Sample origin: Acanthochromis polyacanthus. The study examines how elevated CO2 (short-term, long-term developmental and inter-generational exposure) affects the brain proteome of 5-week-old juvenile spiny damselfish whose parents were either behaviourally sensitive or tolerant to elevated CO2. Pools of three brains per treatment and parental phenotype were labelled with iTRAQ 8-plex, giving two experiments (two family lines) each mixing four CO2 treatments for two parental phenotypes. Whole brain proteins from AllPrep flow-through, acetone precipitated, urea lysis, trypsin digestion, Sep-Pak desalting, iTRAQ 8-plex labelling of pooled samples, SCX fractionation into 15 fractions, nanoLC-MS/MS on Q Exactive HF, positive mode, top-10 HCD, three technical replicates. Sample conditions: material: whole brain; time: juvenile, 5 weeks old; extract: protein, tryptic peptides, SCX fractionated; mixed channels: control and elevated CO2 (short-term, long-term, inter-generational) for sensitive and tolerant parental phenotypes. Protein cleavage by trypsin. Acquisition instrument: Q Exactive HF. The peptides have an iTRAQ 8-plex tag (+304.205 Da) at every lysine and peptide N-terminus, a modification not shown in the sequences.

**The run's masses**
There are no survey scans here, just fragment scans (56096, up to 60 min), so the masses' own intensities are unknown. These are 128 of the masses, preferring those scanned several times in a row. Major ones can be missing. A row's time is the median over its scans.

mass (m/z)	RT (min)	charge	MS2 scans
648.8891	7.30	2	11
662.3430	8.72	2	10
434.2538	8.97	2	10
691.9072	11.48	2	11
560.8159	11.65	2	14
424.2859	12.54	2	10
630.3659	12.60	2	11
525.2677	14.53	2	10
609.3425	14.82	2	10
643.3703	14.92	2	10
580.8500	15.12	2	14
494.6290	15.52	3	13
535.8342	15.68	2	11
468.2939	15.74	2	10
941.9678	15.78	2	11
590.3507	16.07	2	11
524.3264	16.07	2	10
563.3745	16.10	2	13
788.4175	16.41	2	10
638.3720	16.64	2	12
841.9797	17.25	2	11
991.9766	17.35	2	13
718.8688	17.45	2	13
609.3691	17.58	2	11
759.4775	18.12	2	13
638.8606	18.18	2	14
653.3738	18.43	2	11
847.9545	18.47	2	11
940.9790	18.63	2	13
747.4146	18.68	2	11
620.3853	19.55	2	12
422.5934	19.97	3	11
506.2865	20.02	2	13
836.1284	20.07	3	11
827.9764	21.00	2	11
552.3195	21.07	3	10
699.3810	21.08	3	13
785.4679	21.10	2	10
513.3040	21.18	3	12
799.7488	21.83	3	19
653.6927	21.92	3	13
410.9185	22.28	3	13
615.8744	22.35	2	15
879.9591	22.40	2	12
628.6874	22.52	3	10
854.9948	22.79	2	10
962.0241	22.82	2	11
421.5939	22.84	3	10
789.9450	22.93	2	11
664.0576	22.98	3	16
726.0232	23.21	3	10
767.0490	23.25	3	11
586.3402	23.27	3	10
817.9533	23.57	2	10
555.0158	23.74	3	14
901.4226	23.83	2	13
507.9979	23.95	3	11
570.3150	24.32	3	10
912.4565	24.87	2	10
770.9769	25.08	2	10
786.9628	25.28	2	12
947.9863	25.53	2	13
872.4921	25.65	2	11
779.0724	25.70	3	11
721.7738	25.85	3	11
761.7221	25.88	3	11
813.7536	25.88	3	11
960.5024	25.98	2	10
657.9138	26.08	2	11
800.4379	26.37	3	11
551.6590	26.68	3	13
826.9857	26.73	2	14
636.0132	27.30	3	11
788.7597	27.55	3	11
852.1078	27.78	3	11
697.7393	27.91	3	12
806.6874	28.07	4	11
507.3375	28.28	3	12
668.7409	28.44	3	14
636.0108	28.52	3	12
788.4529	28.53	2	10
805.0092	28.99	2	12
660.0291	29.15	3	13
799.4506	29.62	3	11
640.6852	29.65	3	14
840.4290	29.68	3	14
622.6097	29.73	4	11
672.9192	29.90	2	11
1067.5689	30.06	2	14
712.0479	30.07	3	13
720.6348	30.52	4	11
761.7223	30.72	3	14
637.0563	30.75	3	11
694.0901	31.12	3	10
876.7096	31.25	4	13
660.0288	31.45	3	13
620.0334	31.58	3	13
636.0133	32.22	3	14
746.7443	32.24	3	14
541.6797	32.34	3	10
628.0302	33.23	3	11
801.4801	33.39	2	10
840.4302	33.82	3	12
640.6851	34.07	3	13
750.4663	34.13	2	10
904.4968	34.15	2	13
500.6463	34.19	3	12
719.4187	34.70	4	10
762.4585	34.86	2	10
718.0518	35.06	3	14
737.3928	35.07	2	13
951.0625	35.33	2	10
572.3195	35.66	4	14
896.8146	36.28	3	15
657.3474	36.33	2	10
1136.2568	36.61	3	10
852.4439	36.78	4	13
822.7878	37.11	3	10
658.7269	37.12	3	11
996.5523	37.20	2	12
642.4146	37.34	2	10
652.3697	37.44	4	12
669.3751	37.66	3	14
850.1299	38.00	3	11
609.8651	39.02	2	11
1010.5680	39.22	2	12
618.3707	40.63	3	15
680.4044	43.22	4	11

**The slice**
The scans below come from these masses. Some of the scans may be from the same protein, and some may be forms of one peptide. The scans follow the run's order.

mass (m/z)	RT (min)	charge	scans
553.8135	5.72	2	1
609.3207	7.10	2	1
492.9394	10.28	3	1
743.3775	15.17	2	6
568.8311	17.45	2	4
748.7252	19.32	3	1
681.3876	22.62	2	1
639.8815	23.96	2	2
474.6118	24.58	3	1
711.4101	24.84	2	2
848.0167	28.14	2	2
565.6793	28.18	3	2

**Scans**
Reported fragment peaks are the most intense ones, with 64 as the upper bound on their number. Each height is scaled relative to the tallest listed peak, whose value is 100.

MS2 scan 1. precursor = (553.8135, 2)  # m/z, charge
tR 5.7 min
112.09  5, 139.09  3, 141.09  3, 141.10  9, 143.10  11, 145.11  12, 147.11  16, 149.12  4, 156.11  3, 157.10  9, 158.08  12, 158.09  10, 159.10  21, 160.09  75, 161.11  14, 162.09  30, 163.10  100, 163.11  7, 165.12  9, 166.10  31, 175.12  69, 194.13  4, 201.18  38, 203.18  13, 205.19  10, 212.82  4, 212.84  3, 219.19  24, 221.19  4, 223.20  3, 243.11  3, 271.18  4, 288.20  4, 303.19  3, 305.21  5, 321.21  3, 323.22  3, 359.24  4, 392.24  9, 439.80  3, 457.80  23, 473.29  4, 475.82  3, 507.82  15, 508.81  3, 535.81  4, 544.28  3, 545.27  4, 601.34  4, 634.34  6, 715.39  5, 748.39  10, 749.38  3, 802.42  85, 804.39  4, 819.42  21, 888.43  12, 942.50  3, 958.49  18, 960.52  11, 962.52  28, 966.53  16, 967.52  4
Peaks accounted for: 175.12 = y1 | 288.20 = y2 | 359.24 = y3 | 473.29 = y4 | 601.34 = y5 | 715.39 = y6 | 392.24 = b1 | 634.34 = b3 | 748.39 = b4 | 819.42 = b5 | 158.09 = y1-NH3 | 271.18 = y2-NH3 | 112.09 = imm R-NH3 | 305.21 = intact tag
Peptide call: SNQNAIR, near certain, 99%

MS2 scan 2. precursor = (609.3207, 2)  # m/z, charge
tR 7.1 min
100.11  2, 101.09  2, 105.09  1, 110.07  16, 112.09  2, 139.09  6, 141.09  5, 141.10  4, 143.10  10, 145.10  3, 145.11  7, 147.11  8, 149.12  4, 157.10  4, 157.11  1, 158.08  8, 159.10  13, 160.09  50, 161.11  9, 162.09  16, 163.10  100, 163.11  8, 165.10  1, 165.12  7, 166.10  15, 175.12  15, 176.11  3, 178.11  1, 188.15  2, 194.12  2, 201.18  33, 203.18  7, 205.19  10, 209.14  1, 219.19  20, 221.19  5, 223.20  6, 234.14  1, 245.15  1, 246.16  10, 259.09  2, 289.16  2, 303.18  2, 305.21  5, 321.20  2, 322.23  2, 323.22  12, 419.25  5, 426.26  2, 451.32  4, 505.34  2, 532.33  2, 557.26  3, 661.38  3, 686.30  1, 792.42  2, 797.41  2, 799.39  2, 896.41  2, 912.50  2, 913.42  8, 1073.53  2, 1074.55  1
Peaks accounted for: 175.12 = y1 | 289.16 = y2 | 557.26 = y4 | 686.30 = y5 | 799.39 = y6 | 419.25 = b1 | 661.38 = b3 | 792.42 = b4 | 157.11 = y1-H2O | 110.07 = imm H | 112.09 = imm R-NH3 | 305.21 = intact tag
Peptide call: NLEMHNR, very likely, 90%

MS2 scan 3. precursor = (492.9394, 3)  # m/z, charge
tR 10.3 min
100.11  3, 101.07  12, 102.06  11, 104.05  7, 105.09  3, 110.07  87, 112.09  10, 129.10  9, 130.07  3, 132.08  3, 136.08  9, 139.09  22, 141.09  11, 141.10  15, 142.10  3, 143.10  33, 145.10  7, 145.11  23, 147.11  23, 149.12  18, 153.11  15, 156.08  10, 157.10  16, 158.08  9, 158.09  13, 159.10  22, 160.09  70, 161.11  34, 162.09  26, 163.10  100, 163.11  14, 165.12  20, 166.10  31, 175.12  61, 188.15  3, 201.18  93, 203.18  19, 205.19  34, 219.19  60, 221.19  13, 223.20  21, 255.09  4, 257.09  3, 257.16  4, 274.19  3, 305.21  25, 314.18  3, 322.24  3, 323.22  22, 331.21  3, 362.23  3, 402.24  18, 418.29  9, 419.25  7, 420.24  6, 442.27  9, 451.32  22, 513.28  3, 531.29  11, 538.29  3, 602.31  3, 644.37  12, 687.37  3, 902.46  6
Peaks accounted for: 175.12 = y1 | 274.19 = y2 | 331.21 = y3 | 402.24 = y4 | 531.29 = y5 | 644.37 = y6 | 902.46 = y8 | 419.25 = b1 | 538.29 = b6²⁺ | 602.31 = b8²⁺ | 158.09 = y1-NH3 | 257.16 = y2-NH3 | 314.18 = y3-NH3 | 513.28 = y5-H2O | 687.37 = b3-NH3 | 102.06 = imm E | 112.09 = imm R-NH3 | 305.21 = intact tag
Peptide call: NREELEAGVR, very likely, 90%

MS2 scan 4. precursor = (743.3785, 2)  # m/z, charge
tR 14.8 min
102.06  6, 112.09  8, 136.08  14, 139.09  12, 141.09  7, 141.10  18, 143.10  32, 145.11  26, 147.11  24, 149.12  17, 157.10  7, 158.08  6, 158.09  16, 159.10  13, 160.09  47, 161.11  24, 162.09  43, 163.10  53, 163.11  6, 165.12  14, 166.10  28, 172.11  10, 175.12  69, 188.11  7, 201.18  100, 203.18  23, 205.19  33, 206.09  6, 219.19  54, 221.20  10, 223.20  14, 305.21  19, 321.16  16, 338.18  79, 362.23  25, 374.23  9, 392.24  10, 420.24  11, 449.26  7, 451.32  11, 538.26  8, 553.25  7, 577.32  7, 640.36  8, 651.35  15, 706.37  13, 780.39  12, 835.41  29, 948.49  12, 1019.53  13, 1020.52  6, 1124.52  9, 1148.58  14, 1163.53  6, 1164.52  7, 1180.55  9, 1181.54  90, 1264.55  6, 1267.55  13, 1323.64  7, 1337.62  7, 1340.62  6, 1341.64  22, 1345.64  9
Peaks accounted for: 175.12 = y1 | 338.18 = y2 | 538.26 = y4 | 651.35 = y5 | 780.39 = y6 | 1124.52 = y9 | 362.23 = b1 | 449.26 = b2 | 577.32 = b3 | 706.37 = b4 | 835.41 = b5 | 948.49 = b6 | 1019.53 = b7 | 1148.58 = b8 | 158.09 = y1-NH3 | 321.16 = y2-NH3 | 102.06 = imm E | 112.09 = imm R-NH3 | 136.08 = imm Y | 305.21 = intact tag
Peptide call: GSQEEIAEYR, near certain, 99%

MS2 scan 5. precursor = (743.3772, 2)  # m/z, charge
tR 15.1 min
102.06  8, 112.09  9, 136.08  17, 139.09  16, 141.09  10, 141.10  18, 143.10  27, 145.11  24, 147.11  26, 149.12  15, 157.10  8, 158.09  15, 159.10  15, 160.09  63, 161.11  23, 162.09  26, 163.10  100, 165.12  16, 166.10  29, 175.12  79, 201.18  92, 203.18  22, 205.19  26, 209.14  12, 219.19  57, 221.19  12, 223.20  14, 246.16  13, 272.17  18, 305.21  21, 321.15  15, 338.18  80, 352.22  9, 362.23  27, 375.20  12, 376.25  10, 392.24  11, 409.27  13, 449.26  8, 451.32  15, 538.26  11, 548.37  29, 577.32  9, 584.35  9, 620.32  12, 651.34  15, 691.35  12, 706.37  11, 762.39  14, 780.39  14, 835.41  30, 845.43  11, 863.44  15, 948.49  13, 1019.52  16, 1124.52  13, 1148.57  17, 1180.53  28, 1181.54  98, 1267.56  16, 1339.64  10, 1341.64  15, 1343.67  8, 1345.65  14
Same precursor as scan 4 and at about the same time. Shared peaks include scan 4's b7, b8, y1, y2, y4, y5, y6 and y9.
Peaks accounted for: 175.12 = y1 | 338.18 = y2 | 538.26 = y4 | 651.34 = y5 | 780.39 = y6 | 1124.52 = y9 | 362.23 = b1 | 449.26 = b2 | 577.32 = b3 | 706.37 = b4 | 835.41 = b5 | 948.49 = b6 | 1019.52 = b7 | 1148.57 = b8 | 158.09 = y1-NH3 | 321.15 = y2-NH3 | 762.39 = y6-H2O | 102.06 = imm E | 112.09 = imm R-NH3 | 136.08 = imm Y
Peptide call: GSQEEIAEYR, near certain, 99%

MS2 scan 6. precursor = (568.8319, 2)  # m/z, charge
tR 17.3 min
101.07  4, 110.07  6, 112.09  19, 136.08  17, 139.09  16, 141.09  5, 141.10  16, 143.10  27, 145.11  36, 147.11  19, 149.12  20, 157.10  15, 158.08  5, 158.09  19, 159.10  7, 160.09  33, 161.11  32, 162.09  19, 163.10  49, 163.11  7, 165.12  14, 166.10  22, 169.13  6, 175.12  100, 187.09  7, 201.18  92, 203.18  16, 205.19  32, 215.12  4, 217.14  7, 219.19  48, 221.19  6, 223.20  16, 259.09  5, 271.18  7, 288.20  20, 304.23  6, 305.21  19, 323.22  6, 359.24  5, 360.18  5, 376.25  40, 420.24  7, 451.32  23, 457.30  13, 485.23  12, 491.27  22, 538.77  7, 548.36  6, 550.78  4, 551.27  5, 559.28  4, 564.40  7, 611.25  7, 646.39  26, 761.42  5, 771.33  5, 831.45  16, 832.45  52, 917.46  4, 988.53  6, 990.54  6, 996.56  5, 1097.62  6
Peaks accounted for: 175.12 = y1 | 288.20 = y2 | 359.24 = y3 | 646.39 = y6 | 761.42 = y7 | 376.25 = b1 | 491.27 = b2 | 158.09 = y1-NH3 | 271.18 = y2-NH3 | 831.45 = b6-H2O | 112.09 = imm R-NH3 | 305.21 = intact tag
Peptide call: ADVTSALR, near certain, 98%

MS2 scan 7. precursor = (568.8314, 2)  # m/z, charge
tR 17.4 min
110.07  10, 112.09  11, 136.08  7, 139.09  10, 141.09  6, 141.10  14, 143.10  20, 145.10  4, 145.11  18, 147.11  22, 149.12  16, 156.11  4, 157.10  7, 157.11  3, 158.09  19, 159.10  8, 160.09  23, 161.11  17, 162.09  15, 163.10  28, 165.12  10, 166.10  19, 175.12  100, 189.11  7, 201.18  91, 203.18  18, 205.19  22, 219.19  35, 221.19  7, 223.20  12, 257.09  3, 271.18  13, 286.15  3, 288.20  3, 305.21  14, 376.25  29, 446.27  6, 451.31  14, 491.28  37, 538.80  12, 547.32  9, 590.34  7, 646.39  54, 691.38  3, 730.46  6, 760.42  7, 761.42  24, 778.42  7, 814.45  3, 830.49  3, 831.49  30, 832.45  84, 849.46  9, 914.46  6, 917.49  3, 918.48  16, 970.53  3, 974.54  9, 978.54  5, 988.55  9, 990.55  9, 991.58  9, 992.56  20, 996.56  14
Same precursor as scan 6 and at about the same time. Recurring here: scan 6's b1, b2, y1, y2, y6 and y7.
Peaks accounted for: 175.12 = y1 | 288.20 = y2 | 446.27 = y4 | 547.32 = y5 | 646.39 = y6 | 761.42 = y7 | 376.25 = b1 | 491.28 = b2 | 590.34 = b3 | 691.38 = b4 | 778.42 = b5 | 849.46 = b6 | 157.11 = y1-H2O | 158.09 = y1-NH3 | 271.18 = y2-NH3 | 760.42 = b5-H2O | 112.09 = imm R-NH3 | 305.21 = intact tag
Peptide call: ADVTSALR, near certain, 99%

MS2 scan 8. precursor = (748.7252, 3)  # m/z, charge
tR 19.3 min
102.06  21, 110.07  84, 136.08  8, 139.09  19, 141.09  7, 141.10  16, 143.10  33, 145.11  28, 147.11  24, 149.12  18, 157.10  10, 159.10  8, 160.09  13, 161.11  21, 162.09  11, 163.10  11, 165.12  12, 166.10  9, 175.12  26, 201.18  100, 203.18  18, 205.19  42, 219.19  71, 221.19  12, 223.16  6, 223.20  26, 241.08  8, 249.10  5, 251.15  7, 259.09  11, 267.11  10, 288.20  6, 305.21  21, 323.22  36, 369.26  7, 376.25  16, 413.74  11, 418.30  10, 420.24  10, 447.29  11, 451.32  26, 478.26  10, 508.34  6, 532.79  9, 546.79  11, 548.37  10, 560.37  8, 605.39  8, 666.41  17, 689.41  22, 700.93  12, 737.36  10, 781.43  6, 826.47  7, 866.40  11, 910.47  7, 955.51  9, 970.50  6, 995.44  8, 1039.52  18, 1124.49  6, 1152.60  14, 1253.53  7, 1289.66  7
Peaks accounted for: 175.12 = y1 | 288.20 = y2 | 666.41 = y5 | 781.43 = y6 | 910.47 = y7 | 1039.52 = y8 | 1152.60 = y9 | 1289.66 = y10 | 376.25 = b1 | 447.29 = b2 | 560.37 = b3 | 689.41 = b4 | 826.47 = b5 | 413.74 = b5²⁺ | 955.51 = b6 | 478.26 = b6²⁺ | 546.79 = b7²⁺ | 102.06 = imm E | 110.07 = imm H | 305.21 = intact tag
Peptide call: AALEHEHLEEDIQHLR, near certain, 99%

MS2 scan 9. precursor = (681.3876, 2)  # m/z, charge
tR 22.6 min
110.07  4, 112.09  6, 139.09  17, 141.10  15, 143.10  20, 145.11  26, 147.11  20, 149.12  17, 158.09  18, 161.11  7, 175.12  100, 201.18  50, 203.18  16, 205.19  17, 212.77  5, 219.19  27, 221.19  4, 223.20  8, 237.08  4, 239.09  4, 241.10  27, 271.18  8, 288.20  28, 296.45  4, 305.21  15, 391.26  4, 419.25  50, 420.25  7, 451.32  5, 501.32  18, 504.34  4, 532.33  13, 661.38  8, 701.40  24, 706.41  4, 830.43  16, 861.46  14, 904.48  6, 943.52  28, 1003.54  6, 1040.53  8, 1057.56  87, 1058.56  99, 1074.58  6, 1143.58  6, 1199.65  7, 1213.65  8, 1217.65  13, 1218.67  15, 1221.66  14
Peaks accounted for: 175.12 = y1 | 288.20 = y2 | 501.32 = y5 | 701.40 = y7 | 830.43 = y8 | 943.52 = y9 | 419.25 = b1 | 532.33 = b2 | 661.38 = b3 | 861.46 = b5 | 1003.54 = b7 | 1074.58 = b8 | 158.09 = y1-NH3 | 271.18 = y2-NH3 | 1057.56 = b8-NH3 | 391.26 = a1 | 504.34 = a2 | 112.09 = imm R-NH3 | 305.21 = intact tag | 1058.56 = b8-NH3 isotope
Peptide call: NLEAEAAALR, near certain, 99%

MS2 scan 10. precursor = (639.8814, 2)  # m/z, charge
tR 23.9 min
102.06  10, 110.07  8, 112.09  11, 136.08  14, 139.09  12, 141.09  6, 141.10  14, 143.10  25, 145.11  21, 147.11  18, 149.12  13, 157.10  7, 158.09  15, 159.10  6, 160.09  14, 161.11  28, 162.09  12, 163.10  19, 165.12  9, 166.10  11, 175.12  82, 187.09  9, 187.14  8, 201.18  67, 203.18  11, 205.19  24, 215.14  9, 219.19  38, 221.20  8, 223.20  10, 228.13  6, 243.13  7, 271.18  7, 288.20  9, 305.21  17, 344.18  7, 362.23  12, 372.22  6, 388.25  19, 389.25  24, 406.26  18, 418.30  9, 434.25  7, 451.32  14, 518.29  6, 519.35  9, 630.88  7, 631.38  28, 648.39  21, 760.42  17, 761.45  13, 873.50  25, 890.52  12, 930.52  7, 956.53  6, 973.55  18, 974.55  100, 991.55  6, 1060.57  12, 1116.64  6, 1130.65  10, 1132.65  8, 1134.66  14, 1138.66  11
Peaks accounted for: 175.12 = y1 | 288.20 = y2 | 389.25 = y3 | 518.29 = y4 | 631.38 = y5 | 760.42 = y6 | 873.50 = y7 | 406.26 = b1 | 519.35 = b2 | 648.39 = b3 | 890.52 = b5 | 991.55 = b6 | 158.09 = y1-NH3 | 271.18 = y2-NH3 | 372.22 = y3-NH3 | 973.55 = b6-H2O | 630.88 = parent-H2O²⁺ | 344.18 = internal LET | 102.06 = imm E | 112.09 = imm R-NH3
Peptide call: TIELETLR, likely, 70% or TIEIETLR, long shot, 30%
The sequence fits with Ile and with Leu.

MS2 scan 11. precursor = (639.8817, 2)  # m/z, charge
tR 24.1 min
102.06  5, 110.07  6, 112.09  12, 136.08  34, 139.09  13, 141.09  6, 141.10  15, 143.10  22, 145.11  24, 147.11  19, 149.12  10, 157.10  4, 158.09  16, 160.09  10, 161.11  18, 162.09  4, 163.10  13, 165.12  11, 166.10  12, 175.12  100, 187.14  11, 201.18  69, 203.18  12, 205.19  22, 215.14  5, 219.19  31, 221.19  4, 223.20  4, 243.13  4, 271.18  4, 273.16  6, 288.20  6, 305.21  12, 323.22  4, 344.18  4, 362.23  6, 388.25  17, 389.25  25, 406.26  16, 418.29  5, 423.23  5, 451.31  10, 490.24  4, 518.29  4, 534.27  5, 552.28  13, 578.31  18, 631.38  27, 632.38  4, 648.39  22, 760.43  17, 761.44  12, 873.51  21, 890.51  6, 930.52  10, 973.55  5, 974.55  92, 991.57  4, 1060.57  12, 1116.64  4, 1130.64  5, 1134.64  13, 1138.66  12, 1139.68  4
Peaks accounted for: 175.12 = y1 | 288.20 = y2 | 389.25 = y3 | 518.29 = y4 | 631.38 = y5 | 760.43 = y6 | 873.51 = y7 | 406.26 = b1 | 648.39 = b3 | 890.51 = b5 | 991.57 = b6 | 158.09 = y1-NH3 | 271.18 = y2-NH3 | 973.55 = b6-H2O | 344.18 = internal LET | 102.06 = imm E | 112.09 = imm R-NH3 | 305.21 = intact tag
Peptide call: TIELETLR, likely, 70% or TIEIETLR, long shot, 30%
The sequence fits with Ile and with Leu.

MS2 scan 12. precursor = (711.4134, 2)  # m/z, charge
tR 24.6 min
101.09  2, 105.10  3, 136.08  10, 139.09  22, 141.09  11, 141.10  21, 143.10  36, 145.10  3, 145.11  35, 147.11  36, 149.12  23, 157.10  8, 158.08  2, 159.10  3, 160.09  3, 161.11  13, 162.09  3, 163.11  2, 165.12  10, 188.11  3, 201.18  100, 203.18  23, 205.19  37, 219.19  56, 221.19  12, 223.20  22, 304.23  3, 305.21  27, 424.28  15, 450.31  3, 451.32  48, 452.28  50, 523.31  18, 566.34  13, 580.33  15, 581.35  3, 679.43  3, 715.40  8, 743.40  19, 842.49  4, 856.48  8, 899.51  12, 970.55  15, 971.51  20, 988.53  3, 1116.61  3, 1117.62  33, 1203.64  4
Peaks accounted for: 451.32 = y1 | 566.34 = y2 | 679.43 = y3 | 842.49 = y4 | 899.51 = y5 | 970.55 = y6 | 452.28 = b1 | 523.31 = b2 | 580.33 = b3 | 743.40 = b4 | 856.48 = b5 | 971.51 = b6 | 424.28 = a1 | 715.40 = a4 | 136.08 = imm Y | 305.21 = intact tag
Peptide call: FAGYIDK, near certain, 99%

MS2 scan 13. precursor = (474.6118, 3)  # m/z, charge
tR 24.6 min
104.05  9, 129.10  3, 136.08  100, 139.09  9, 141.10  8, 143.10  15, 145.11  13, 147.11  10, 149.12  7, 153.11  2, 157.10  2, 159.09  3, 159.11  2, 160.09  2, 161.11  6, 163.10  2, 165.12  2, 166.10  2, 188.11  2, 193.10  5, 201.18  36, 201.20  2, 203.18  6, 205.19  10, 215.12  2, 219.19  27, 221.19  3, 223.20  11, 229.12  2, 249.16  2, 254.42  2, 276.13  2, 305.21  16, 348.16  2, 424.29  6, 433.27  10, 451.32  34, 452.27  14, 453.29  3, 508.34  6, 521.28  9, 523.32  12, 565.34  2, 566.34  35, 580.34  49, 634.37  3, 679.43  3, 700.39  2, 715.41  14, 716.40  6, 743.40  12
The same neutral mass as scan 12, at another charge and at about the same time. Shared peaks include scan 12's b2, b3, b4, y1, y2 and y3.
Peaks accounted for: 451.32 = y1 | 566.34 = y2 | 679.43 = y3 | 523.32 = b2 | 580.34 = b3 | 743.40 = b4 | 424.29 = a1 | 715.41 = a4 | 229.12 = internal ID | 136.08 = imm Y | 305.21 = intact tag
Peptide call: FAGYIDK, near certain, 99%

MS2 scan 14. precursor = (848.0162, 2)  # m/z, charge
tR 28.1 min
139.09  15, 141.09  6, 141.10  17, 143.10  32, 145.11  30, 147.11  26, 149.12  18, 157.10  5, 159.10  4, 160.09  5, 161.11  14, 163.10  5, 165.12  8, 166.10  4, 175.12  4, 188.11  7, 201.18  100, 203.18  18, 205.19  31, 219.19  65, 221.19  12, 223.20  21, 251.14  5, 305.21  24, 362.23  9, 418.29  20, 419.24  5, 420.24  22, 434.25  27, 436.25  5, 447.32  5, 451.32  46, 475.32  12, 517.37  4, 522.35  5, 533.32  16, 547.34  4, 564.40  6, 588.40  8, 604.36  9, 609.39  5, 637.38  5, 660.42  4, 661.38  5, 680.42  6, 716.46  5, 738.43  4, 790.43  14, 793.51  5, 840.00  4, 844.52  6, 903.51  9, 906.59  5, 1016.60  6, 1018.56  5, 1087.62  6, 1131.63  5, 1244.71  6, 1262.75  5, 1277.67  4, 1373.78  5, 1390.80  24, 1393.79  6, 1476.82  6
Peaks accounted for: 451.32 = y1 | 637.38 = y3 | 738.43 = y4 | 362.23 = b1 | 475.32 = b2 | 588.40 = b3 | 716.46 = b4 | 844.52 = b5 | 1244.71 = b9 | 447.32 = a2 | 305.21 = intact tag
Peptide call: GLLQQLTGEK, very likely, 90%

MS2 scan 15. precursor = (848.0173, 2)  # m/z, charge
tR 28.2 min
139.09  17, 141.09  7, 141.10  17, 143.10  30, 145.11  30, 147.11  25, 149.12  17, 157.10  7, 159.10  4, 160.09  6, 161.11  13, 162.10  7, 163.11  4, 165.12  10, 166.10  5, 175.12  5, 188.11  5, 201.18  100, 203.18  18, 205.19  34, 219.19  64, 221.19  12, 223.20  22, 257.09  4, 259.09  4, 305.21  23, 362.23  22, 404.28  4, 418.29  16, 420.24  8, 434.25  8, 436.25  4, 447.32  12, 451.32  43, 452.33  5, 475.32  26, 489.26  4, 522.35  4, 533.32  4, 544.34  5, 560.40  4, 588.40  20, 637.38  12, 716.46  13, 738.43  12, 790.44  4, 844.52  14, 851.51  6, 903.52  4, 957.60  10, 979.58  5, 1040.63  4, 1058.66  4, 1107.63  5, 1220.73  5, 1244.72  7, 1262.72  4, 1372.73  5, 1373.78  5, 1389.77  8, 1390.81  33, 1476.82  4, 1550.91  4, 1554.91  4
The same precursor as scan 14 and at about the same time. Shared peaks include that scan's b2, b3, b4, b5, b9, y1, y3 and y4.
Peaks accounted for: 451.32 = y1 | 637.38 = y3 | 738.43 = y4 | 851.51 = y5 | 1107.63 = y7 | 362.23 = b1 | 475.32 = b2 | 588.40 = b3 | 716.46 = b4 | 844.52 = b5 | 957.60 = b6 | 1058.66 = b7 | 1244.72 = b9 | 1040.63 = b7-H2O | 447.32 = a2 | 560.40 = a3 | 305.21 = intact tag
Peptide call: GLLQQLTGEK, near certain, 99%

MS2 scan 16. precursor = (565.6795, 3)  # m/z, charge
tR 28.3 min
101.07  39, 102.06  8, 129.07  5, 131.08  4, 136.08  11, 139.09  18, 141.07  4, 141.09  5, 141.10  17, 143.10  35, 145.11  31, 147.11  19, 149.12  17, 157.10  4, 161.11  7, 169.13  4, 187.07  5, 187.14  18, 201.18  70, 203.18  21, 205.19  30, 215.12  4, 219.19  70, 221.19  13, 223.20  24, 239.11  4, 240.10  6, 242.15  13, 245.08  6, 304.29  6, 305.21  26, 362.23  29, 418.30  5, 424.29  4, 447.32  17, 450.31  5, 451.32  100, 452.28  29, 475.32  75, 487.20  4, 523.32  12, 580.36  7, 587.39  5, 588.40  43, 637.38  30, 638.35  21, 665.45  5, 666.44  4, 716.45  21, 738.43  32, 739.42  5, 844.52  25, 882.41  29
Same neutral mass as scan 14, in a different charge state and at about the same time. Shared peaks include that scan's b1, b2, b3, b4, b5, y1, y3 and y4.
Peaks accounted for: 451.32 = y1 | 580.36 = y2 | 637.38 = y3 | 738.43 = y4 | 362.23 = b1 | 475.32 = b2 | 588.40 = b3 | 716.45 = b4 | 844.52 = b5 | 447.32 = a2 | 101.07 = imm Q | 102.06 = imm E | 305.21 = intact tag
Peptide call: GLLQQLTGEK, near certain, 99%

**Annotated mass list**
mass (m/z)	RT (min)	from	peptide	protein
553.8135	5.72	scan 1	SNQNAIR	Neurofilament heavy (A0A3Q1EVI8)
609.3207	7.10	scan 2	NLEMHNR	Neurofilament heavy (A0A3Q1EVI8)
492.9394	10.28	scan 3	NREELEAGVR	Neurofilament heavy (A0A3Q1EVI8)
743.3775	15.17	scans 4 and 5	GSQEEIAEYR	Neurofilament heavy (A0A3Q1EVI8)
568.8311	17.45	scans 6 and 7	ADVTSALR	Neurofilament heavy (A0A3Q1EVI8)
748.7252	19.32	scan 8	AALEHEHLEEDIQHLR	Neurofilament heavy (A0A3Q1EVI8)
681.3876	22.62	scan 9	NLEAEAAALR	Neurofilament heavy (A0A3Q1EVI8)
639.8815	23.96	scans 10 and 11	TIELETLR (I or L uncertain)	Neurofilament heavy (A0A3Q1EVI8)
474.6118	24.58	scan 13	FAGYIDK	Neurofilament heavy (A0A3Q1EVI8)
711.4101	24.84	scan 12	FAGYIDK	Neurofilament heavy (A0A3Q1EVI8)
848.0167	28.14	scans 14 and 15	GLLQQLTGEK	Neurofilament heavy (A0A3Q1EVI8)
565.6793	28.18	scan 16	GLLQQLTGEK	Neurofilament heavy (A0A3Q1EVI8)

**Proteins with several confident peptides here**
- Scans 1, 2, 3, 4, 5, 6, 7, 8, 9, 10, 11, 12, 13, 14, 15 and 16: 10 peptides of Neurofilament heavy (A0A3Q1EVI8). These scans cover residues 88-94, 97-113, 135-144, 147-162, 171-180, 240-247, 281-297 and 304-311 of its 809 residues.